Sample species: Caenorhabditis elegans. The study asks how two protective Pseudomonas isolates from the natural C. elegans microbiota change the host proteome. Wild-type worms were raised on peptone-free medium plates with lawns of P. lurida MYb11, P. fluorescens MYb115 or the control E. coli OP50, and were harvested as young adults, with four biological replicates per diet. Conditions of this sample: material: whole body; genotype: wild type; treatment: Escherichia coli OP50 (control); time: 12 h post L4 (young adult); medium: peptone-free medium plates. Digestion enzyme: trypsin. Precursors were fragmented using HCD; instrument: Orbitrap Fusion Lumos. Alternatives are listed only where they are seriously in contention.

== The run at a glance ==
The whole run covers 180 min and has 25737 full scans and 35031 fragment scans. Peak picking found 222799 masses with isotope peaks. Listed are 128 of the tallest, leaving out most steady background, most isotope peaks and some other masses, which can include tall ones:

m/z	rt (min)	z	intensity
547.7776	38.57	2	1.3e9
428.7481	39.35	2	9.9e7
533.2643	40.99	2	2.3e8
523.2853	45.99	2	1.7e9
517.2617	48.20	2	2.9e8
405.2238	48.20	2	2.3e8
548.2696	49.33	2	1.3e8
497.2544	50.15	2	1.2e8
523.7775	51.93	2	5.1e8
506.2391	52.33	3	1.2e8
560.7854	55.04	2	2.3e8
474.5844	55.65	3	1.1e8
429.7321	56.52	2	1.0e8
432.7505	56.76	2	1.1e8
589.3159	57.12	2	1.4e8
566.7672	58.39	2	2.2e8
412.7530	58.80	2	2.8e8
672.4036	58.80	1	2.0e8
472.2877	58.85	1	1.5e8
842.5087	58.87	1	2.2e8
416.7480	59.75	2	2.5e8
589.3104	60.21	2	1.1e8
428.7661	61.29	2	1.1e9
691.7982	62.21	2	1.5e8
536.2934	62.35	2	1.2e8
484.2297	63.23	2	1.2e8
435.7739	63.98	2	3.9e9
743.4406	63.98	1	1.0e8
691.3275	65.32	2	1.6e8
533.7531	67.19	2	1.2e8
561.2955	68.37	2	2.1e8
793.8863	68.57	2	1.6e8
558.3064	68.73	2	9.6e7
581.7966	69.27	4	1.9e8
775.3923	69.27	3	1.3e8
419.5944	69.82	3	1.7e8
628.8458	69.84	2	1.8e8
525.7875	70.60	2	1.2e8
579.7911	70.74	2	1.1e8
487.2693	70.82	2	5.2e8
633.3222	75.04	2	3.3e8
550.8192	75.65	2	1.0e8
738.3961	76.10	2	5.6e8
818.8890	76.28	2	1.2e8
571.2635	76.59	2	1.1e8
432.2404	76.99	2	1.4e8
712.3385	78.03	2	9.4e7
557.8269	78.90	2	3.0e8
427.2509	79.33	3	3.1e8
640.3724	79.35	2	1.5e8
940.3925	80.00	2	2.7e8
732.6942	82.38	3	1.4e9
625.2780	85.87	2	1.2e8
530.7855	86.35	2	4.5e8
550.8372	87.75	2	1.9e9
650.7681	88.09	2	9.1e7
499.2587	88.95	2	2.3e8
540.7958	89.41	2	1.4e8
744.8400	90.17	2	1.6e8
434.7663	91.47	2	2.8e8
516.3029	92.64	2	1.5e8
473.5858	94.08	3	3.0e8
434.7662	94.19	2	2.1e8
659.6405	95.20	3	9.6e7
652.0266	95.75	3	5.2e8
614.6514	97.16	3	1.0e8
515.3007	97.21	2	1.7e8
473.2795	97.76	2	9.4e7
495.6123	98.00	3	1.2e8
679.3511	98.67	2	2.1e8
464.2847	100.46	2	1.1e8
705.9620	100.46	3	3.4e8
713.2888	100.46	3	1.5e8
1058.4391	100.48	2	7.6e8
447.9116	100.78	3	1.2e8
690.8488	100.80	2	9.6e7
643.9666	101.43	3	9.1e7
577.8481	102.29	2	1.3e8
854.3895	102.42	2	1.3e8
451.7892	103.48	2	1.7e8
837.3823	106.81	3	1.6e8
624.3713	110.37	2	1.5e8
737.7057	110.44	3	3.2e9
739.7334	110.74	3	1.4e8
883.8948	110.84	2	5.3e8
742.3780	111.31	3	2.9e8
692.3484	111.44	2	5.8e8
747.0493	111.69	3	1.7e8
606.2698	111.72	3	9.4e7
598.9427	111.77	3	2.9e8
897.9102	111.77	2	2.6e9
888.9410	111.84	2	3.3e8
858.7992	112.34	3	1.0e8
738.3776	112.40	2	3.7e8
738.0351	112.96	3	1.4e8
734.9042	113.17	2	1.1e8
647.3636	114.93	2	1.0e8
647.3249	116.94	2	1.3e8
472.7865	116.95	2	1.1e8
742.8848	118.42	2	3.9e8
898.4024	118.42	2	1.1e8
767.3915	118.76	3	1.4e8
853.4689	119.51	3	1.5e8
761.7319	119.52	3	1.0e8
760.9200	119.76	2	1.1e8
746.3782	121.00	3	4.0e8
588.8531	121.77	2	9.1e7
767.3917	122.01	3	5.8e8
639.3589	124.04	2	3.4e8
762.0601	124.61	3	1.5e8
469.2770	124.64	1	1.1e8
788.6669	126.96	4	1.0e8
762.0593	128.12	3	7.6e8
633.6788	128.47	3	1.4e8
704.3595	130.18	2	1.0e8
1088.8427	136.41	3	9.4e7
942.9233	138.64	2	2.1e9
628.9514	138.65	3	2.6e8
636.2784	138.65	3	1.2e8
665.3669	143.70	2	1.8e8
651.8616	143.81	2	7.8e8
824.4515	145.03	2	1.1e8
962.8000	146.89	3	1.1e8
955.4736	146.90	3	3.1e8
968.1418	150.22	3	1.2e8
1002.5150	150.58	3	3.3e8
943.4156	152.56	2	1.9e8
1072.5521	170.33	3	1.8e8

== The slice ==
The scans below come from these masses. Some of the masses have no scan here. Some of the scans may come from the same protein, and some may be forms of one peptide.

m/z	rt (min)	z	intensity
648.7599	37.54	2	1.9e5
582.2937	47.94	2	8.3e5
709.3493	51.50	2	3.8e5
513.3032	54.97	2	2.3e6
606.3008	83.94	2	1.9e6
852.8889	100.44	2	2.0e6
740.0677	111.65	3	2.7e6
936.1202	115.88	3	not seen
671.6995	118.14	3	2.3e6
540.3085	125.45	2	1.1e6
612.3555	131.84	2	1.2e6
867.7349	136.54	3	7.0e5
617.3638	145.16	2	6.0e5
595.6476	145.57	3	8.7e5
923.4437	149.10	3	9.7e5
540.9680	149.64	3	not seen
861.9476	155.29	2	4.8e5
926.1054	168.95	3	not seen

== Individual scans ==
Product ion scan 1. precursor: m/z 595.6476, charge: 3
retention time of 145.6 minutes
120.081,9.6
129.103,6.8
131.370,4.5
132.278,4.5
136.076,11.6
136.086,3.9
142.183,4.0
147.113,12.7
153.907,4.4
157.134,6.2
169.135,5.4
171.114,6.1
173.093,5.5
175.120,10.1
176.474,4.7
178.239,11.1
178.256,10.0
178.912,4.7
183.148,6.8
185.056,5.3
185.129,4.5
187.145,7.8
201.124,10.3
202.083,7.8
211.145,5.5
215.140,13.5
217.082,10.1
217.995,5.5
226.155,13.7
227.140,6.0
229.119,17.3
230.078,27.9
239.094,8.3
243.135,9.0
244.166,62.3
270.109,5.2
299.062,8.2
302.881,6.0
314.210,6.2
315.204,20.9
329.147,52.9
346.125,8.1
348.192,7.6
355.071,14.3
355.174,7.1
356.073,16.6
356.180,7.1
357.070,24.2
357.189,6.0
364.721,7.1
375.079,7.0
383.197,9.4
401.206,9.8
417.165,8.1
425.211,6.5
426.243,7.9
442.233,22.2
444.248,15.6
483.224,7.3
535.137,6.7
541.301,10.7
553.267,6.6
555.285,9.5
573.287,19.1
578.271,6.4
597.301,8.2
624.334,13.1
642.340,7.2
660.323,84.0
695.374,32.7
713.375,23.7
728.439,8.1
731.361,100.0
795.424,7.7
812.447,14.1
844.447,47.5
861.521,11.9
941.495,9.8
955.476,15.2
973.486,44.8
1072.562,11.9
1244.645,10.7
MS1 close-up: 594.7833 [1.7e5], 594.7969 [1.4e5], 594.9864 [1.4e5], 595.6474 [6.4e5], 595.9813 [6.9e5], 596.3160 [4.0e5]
Ion assignments: y1 = 147.113; y2 = 244.166; y3 = 315.204; y4 = 444.248; y5 = 573.287; y6 = 660.323; y7 = 731.361; y8 = 844.447; y9 = 973.486; y10 = 1072.562; y12 = 1244.645; b2 = 230.078; b3 = 329.147; b4 = 442.233; b5 = 541.301; b6 = 642.340; b8 = 812.447; b9 = 941.495; y1-H2O = 129.103; y2-H2O = 226.155; y2-NH3 = 227.140; y5-H2O = 555.285; y9-H2O = 955.476; b6-H2O = 624.334; b7-H2O = 695.374; b8-NH3 = 795.424; a2 = 202.083; internal-LA-CO = 157.134; internal-AV = 171.114; internal-TA = 173.093; internal-LA = 185.129; internal-VT = 201.124; internal-EL-CO = 215.140; internal-SE = 217.082; internal-VE = 229.119; internal-EL = 243.135; internal-LVT = 314.210; internal-SEE = 346.125; internal-TAVE = 401.206; internal-ASEE = 417.165
Top hit: NDVLVTAVELASEEAPK (high, 99%)
From: DeHydrogenases, Short chain (CELE_Y47G6A.22, Q8MXS8)

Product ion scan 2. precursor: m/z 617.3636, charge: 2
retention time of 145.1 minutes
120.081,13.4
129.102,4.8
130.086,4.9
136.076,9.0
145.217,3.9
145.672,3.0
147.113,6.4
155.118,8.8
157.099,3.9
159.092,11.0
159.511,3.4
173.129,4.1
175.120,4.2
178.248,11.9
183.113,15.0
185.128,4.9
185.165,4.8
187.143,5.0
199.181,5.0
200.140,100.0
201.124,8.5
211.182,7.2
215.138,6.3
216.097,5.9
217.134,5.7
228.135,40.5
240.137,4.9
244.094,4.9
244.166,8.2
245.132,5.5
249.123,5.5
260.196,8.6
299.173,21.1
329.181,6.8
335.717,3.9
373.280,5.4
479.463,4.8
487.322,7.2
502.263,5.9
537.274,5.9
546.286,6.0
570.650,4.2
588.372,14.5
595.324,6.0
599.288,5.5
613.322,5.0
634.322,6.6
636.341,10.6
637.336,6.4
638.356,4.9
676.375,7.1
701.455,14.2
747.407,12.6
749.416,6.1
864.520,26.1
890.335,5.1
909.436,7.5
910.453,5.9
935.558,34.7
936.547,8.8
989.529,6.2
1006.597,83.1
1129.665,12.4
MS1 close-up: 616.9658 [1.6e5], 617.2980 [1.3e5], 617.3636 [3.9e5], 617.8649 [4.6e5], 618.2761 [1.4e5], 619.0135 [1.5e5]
Ion assignments: y1 = 147.113; y2 = 260.196; y3 = 373.280; y4 = 487.322; y5 = 588.372; y6 = 701.455; y7 = 864.520; y8 = 935.558; y9 = 1006.597; b2 = 228.135; b3 = 299.173; b7 = 747.407; y1-H2O = 129.102; y1-NH3 = 130.086; a2 = 200.140; internal-IA = 185.128; internal-IT-CO = 187.143; internal-IT = 215.138; internal-TN = 216.097; internal-ITN = 329.181; imm. Y = 136.076
Top hit: NIAAYITNLLK (high, 99%)
From: Cysteine--tRNA ligase, cytoplasmic (cars-1, O76618)

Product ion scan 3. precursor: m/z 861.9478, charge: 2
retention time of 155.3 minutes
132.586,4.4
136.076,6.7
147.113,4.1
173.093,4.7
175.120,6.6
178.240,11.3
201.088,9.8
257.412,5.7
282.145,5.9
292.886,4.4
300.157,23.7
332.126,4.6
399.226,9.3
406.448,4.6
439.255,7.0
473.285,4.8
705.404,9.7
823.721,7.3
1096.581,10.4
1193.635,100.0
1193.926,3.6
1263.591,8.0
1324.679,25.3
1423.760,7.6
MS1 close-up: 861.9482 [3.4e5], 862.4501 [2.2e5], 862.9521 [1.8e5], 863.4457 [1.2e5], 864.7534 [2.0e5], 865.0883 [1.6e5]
Ion assignments: y1 = 175.120; y6 = 705.404; y9 = 1096.581; y10 = 1193.635; y11 = 1324.679; y12 = 1423.760; b2 = 201.088; b3 = 300.157; b4 = 399.226; b3-H2O = 282.145; a2 = 173.093; imm. Y = 136.076
Top hit: EAVVMPYLDALAQFR (high, 99%)
From: Cysteine--tRNA ligase, cytoplasmic (cars-1, O76618)

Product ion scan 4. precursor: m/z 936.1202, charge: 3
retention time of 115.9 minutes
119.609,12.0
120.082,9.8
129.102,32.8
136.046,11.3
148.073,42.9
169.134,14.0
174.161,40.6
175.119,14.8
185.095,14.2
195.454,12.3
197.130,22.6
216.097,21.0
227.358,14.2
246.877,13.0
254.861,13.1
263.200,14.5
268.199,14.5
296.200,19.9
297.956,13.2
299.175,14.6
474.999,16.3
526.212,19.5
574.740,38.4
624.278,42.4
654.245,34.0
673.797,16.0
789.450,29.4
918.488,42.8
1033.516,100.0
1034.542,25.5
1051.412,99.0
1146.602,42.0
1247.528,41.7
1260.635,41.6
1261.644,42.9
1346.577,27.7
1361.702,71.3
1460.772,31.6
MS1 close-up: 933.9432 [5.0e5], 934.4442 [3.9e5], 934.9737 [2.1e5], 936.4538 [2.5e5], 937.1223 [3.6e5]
Ion assignments: y1 = 175.119; y7 = 789.450; y8 = 918.488; y9 = 1033.516; y10 = 1146.602; y11 = 1260.635; y12 = 1361.702; y13 = 1460.772; b2 = 216.097; b6 = 654.245; b10 = 1051.412; b10++ = 526.212; b11++ = 574.740; b12 = 1247.528; b12++ = 624.278; b13 = 1346.577; b13++ = 673.797; internal-PV-CO = 169.134; internal-PV = 197.130; y11 M+1 = 1261.644
Top hit: SQEGHDPNADPVVVTNIDESETALLR (high, 99%)
From: Elongation factor Ts, mitochondrial (tsfm-1, Q20819)

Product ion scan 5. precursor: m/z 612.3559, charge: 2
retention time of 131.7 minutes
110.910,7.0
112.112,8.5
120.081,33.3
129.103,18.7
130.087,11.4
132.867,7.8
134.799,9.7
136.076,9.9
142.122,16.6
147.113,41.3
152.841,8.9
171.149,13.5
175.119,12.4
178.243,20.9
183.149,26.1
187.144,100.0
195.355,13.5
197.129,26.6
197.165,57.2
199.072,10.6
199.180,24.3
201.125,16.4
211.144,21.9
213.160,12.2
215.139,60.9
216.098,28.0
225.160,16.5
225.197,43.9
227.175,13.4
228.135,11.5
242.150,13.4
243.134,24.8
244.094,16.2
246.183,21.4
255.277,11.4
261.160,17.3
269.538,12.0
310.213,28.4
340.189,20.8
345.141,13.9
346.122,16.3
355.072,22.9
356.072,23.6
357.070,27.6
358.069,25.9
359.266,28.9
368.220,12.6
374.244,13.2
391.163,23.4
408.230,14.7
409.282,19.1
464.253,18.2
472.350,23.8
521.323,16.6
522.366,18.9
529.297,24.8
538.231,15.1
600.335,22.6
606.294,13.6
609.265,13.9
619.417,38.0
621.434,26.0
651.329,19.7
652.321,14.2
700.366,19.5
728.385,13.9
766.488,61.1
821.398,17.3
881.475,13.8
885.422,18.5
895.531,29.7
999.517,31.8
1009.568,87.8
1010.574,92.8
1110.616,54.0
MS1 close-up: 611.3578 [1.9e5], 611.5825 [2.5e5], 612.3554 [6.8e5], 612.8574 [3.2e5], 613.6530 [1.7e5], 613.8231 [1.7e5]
Ion assignments: y1 = 147.113; y2 = 246.183; y3 = 359.266; y4 = 472.350; y5 = 619.417; y5++ = 310.213; y6 = 766.488; y7 = 895.531; y8 = 1009.568; y9 = 1110.616; b2 = 215.139; y1-H2O = 129.103; y1-NH3 = 130.087; b2-H2O = 197.129; a2 = 187.144; internal-TNE = 345.141; internal-FLL = 374.244; internal-NEF = 391.163; internal-FFL = 408.230; internal-NEFF = 538.231; imm. F = 120.081; y8 M+1 = 1010.574
Top hit: ITNEFFLLVK (high, 99%)
From: Cysteine--tRNA ligase, cytoplasmic (cars-1, O76618)

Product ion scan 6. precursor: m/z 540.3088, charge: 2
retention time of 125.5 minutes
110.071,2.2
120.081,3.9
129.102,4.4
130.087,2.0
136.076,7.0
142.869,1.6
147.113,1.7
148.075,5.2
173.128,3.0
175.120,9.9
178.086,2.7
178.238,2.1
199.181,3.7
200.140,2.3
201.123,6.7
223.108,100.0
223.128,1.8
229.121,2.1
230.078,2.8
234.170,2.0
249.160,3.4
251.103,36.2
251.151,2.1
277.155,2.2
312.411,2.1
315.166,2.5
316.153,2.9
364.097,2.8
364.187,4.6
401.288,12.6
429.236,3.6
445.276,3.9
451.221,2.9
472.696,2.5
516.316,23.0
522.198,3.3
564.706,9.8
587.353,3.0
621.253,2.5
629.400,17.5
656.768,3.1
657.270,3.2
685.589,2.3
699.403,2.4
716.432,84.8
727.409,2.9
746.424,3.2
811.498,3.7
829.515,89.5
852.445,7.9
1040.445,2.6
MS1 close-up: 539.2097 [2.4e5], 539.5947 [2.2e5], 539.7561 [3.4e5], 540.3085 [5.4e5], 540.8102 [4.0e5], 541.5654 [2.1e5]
Ion assignments: y1 = 175.120; y3 = 401.288; y4 = 516.316; y5 = 629.400; y6 = 716.432; y7 = 829.515; b2 = 251.103; b3 = 364.187; b4 = 451.221; y6-NH3 = 699.403; a2 = 223.108; internal-LS-CO = 173.128; internal-LS = 201.123; internal-LD = 229.121; internal-YL-CO = 249.160; internal-YL = 277.155; internal-SLD = 316.153; internal-LSLD = 429.236; imm. Y = 136.076
Top hit: SYLSLDILR (high, 99%)
From: Cysteine--tRNA ligase, cytoplasmic (cars-1, O76618)

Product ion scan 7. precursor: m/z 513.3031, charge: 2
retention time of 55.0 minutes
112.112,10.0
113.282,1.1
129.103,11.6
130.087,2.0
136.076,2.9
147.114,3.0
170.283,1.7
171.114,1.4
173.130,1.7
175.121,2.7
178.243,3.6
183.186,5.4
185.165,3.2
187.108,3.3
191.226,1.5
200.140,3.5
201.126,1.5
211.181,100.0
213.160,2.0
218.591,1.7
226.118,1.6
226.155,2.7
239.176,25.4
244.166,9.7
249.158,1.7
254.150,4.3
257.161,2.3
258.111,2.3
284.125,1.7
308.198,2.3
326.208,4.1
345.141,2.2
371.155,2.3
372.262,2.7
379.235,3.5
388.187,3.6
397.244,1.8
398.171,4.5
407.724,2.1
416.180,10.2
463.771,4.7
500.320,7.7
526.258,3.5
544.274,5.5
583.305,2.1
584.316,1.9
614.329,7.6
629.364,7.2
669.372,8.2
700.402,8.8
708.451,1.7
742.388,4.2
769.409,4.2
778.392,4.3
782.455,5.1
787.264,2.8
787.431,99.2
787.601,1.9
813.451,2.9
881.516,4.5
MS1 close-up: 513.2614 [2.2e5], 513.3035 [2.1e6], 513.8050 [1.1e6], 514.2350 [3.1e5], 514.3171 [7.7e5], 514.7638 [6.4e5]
Ion assignments: y1 = 147.114; y2 = 244.166; y3 = 372.262; b2 = 226.155; y1-H2O = 129.103; y1-NH3 = 130.087
Top hit: KPTETPKPK (very low, 20%); or LVLGDGLNPK (very low, 5%)
The evidence is split between these peptides.
From: Titin-like (CELE_F35A5.1, Q20007), if the peptide is right

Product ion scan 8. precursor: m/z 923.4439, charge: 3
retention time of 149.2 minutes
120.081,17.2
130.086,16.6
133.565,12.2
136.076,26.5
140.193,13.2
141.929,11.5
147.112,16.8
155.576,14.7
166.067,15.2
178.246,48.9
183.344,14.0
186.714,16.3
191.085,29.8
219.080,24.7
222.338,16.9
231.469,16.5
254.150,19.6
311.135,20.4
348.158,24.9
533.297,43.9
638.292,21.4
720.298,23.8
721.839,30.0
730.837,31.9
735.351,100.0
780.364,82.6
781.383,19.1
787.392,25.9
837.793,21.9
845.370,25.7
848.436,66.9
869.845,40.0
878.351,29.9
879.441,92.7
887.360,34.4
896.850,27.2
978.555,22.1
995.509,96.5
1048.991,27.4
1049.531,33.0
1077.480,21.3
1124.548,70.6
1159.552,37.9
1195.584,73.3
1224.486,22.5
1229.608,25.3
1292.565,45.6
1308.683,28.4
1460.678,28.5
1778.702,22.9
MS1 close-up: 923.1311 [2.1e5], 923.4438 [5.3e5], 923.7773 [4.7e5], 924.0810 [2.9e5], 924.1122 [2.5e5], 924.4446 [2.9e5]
Ion assignments: y1 = 147.112; y5 = 533.297; y7 = 735.351; y8 = 848.436; y9 = 995.509; y10 = 1124.548; y11 = 1195.584; y12 = 1308.683; b2 = 219.080; b7 = 720.298; b12 = 1292.565; b14 = 1460.678; b14++ = 730.837; y1-NH3 = 130.086; y15-H2O++ = 787.392; b11-H2O = 1159.552; b14-H2O++ = 721.839; a2 = 191.085; internal-AEF = 348.158; imm. F = 120.081
Top hit: M[Oxidation]ADESGIKDLTDPALAEFLSDSDALK (fairly high, 90%)
From: Kynureninase (kynu-1, Q18026)

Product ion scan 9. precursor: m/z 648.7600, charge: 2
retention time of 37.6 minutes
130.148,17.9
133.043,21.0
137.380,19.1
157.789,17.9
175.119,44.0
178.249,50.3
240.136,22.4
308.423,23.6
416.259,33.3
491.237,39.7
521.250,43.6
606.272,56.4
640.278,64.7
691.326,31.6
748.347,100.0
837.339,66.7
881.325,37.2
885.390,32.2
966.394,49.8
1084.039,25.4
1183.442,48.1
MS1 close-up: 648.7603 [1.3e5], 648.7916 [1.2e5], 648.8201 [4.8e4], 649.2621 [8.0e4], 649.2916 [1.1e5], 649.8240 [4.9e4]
Ion assignments: y1 = 175.119; y4 = 491.237; y5 = 606.272; y7 = 837.339; y8 = 966.394; y10 = 1183.442; imm. C(cam) = 133.043
Top hit: IGC[Carbamidomethyl]EC[Carbamidomethyl]ADGC[Carbamidomethyl]VR (high, 99%)
From: AbLIM_anchor domain-containing protein (C30F12.5, H2KZ48)

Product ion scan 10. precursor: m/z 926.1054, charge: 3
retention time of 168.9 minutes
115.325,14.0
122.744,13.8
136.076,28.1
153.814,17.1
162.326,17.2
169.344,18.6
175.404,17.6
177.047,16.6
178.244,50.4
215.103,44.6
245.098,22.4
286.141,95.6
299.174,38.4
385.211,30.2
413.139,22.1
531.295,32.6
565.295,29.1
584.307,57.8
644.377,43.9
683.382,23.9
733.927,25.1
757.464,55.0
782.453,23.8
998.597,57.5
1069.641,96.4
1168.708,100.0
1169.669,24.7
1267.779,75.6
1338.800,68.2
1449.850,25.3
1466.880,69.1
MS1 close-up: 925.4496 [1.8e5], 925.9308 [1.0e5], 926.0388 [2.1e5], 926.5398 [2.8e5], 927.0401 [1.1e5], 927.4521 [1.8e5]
Ion assignments: nothing assigned
Top hit: no reliable match
Seems to contain ions of: DVAVQAVVAQILLNAAQK, 2+, precursor 926.04. Ions: b2 = 215.103; b3 = 286.141; b4 = 385.211; b6 = 584.307; y6 = 644.377; y9 = 998.597; y10 = 1069.641; y11 = 1168.708; y12 = 1267.779

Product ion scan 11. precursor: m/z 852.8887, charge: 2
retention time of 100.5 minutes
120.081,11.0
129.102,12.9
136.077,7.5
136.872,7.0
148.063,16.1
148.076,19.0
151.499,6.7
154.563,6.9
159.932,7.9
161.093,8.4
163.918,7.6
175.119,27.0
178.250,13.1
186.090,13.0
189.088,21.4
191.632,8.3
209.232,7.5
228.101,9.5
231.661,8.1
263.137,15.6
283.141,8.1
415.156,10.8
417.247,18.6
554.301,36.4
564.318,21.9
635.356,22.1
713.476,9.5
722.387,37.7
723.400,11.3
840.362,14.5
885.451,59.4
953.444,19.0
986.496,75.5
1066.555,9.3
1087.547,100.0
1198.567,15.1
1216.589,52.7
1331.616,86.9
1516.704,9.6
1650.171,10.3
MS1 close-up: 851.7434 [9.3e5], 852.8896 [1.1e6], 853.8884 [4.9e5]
Ion assignments: y1 = 175.119; y3 = 417.247; y4 = 564.318; y5 = 635.356; y6 = 722.387; y7 = 885.451; y8 = 986.496; y9 = 1087.547; y10 = 1216.589; y11 = 1331.616; y13 = 1516.704; b2 = 189.088; b3-H2O = 228.101; a2 = 161.093; internal-GQ = 186.090; imm. F = 120.081; imm. Y = 136.077
Top hit: TSGQDETTYSAFLER (high, 99%)
From: DeHydrogenases, Short chain (CELE_Y47G6A.22, Q8MXS8)

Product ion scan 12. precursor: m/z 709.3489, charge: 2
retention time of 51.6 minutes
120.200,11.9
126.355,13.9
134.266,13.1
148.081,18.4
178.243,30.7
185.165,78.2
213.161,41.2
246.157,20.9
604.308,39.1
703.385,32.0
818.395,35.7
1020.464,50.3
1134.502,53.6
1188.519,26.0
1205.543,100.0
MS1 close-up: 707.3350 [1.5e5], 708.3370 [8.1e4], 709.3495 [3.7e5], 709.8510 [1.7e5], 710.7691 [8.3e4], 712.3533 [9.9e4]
Ion assignments: y2 = 246.157; y6 = 604.308; y7 = 703.385; y8 = 818.395; y10 = 1020.464; y11 = 1134.502; y12 = 1205.543; b2 = 213.161; y12-NH3 = 1188.519; a2 = 185.165
Top hit: LVANSDDVTAGEAR (high, 99%)
From: Williams-Beuren syndrome chromosomal region 16 protein (CELE_W09G3.7, G5EEZ1)

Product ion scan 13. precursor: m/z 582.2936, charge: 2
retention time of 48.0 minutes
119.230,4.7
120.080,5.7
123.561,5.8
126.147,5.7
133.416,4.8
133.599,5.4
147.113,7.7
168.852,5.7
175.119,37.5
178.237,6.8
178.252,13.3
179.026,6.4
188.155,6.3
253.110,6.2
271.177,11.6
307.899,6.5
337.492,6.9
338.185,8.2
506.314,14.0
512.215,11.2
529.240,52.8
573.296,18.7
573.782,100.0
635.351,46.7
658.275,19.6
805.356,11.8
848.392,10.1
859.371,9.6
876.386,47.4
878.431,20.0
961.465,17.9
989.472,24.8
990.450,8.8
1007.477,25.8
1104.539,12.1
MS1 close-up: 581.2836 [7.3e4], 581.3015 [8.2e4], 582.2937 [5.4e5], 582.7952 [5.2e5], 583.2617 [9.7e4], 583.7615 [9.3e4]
Ion assignments: y1 = 175.119; y4 = 506.314; y5 = 635.351; y7 = 878.431; y8 = 1007.477; b4 = 529.240; b5 = 658.275; b6 = 805.356; b7 = 876.386; b8 = 989.472; y2-NH3 = 271.177; y8-NH3 = 990.450; b4-NH3 = 512.215; b7-NH3 = 859.371; a7 = 848.392; precursor-H2O++ = 573.296; precursor-NH3++ = 573.782; imm. F = 120.080
Top hit: REQDEFAIR (high, 99%)
From: Probable 3-ketoacyl-CoA thiolase (hadb-1, P34255)

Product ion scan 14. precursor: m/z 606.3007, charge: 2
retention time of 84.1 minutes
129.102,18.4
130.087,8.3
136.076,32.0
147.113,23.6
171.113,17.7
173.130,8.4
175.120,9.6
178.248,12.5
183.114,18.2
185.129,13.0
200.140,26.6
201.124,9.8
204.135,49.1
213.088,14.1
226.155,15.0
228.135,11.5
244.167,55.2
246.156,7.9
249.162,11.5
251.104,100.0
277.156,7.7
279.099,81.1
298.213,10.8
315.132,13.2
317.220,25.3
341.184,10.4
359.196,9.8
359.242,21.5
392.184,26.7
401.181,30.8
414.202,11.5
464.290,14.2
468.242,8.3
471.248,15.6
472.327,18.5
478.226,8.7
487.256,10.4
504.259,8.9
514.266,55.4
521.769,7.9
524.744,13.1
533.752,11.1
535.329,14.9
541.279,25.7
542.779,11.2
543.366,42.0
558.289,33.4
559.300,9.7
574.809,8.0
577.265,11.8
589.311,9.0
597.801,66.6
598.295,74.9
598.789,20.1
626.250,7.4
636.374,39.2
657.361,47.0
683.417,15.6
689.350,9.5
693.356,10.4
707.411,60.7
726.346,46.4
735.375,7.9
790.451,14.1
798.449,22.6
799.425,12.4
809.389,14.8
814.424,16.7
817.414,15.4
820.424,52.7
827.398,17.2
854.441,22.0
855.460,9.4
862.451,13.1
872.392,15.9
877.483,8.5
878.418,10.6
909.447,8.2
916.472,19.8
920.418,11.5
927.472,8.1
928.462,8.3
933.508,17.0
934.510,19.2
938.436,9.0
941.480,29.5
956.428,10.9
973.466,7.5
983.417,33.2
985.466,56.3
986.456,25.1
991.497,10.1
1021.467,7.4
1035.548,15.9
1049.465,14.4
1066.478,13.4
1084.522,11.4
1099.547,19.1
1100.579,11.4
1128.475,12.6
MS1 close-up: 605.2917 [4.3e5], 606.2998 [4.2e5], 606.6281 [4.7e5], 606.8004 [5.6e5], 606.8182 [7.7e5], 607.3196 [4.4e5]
Ion assignments: y1 = 147.113; y2 = 244.167; y3 = 359.196; y4 = 487.256; y5 = 558.289; y6 = 657.361; y7 = 820.424; y8 = 933.508; b2 = 279.099; b3 = 392.184; y1-H2O = 129.102; y1-NH3 = 130.087; y2-H2O = 226.155; y3-H2O = 341.184; y8-NH3 = 916.472; a2 = 251.104; internal-AQD = 315.132; internal-VAQD = 414.202; imm. Y = 136.076; y8 M+1 = 934.510
Top hit: DYLYVAQDPK (high, 99%)
From: Probable 3-ketoacyl-CoA thiolase (hadb-1, P34255)
Probable second peptide in the scan: LGTSM[Oxidation]ATAFLGK, 2+, precursor 606.82. Ions: b2 = 171.113; y2 = 204.135; y3 = 317.220; y4 = 464.290; y5 = 535.329; b6 = 577.265; y6 = 636.374; y7 = 707.411; y9 = 941.480; y11 = 1099.547

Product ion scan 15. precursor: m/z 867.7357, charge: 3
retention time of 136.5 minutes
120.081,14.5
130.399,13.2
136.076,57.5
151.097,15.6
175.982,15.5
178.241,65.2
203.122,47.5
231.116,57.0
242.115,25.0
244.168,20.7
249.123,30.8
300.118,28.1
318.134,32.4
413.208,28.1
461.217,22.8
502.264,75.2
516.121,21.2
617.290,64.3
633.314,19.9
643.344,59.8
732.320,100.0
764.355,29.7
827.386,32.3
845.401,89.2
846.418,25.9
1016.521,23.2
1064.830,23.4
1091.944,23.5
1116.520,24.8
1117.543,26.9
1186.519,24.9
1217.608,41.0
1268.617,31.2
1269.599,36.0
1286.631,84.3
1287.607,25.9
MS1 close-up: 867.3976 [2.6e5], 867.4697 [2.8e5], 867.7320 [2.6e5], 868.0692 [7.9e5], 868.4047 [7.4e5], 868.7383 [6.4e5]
Ion assignments: nothing assigned
Top hit: not identified

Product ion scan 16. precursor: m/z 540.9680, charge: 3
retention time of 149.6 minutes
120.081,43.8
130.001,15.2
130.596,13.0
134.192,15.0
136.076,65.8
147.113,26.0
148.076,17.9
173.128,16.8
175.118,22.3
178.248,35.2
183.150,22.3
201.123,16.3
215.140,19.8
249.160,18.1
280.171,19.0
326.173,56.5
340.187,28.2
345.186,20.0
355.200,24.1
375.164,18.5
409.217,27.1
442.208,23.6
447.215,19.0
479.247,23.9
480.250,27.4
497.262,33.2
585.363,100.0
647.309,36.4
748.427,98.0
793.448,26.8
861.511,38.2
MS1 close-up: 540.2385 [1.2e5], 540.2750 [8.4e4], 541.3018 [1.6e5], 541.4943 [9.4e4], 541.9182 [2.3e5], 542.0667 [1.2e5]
Ion assignments: y1 = 147.113; y5 = 585.363; y6 = 748.427; y7 = 861.511; b6 = 647.309; internal-PID = 326.173; internal-PEL = 340.187; imm. F = 120.081; imm. Y = 136.076
Top hit: FSSPIDIIYPELVK (fairly high, 90%)
From: Kynureninase (kynu-1, Q18026)

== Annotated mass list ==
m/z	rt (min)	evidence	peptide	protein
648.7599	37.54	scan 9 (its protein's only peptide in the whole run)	IGC[Carbamidomethyl]EC[Carbamidomethyl]ADGC[Carbamidomethyl]VR	C30F12.5 (rests on one peptide)
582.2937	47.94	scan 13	REQDEFAIR	hadb-1
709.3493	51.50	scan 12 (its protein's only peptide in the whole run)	LVANSDDVTAGEAR	Williams-Beuren syndrome chromosomal region 16 protein (G5EEZ1) (rests on one peptide)
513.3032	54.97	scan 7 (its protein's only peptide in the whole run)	KPTETPKPK (only a guess)	Titin-like (Q20007), if the peptide is right (rests on one peptide)
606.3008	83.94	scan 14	DYLYVAQDPK	hadb-1
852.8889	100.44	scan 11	TSGQDETTYSAFLER	DeHydrogenases, Short chain (Q8MXS8)
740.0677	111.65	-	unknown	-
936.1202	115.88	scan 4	SQEGHDPNADPVVVTNIDESETALLR	tsfm-1
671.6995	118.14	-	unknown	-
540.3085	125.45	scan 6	SYLSLDILR	cars-1
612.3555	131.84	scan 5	ITNEFFLLVK	cars-1
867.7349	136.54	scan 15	unknown	-
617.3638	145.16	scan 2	NIAAYITNLLK	cars-1
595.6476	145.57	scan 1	NDVLVTAVELASEEAPK	DeHydrogenases, Short chain (Q8MXS8)
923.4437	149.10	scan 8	M[Oxidation]ADESGIKDLTDPALAEFLSDSDALK	kynu-1
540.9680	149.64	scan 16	FSSPIDIIYPELVK	kynu-1
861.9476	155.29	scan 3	EAVVMPYLDALAQFR	cars-1
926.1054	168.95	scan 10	unknown	-

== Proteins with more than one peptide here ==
- Scans 1 and 11: 2 peptides of DeHydrogenases, Short chain (CELE_Y47G6A.22, Q8MXS8). These scans cover residues 53-69 and 192-206 of its 254 residues.
- Scans 2, 3, 5 and 6: 4 peptides of Cysteine--tRNA ligase, cytoplasmic (cars-1, O76618). These scans cover residues 225-233, 620-629, 710-720 and 752-766 of its 909 residues.
- Scans 8 and 16: 2 peptides of Kynureninase (kynu-1, Q18026). These scans cover residues 28-53 and 421-434 of its 478 residues.
- Scans 13 and 14: 2 peptides of Probable 3-ketoacyl-CoA thiolase (hadb-1, P34255). These scans cover residues 211-219 and 313-322 of its 448 residues.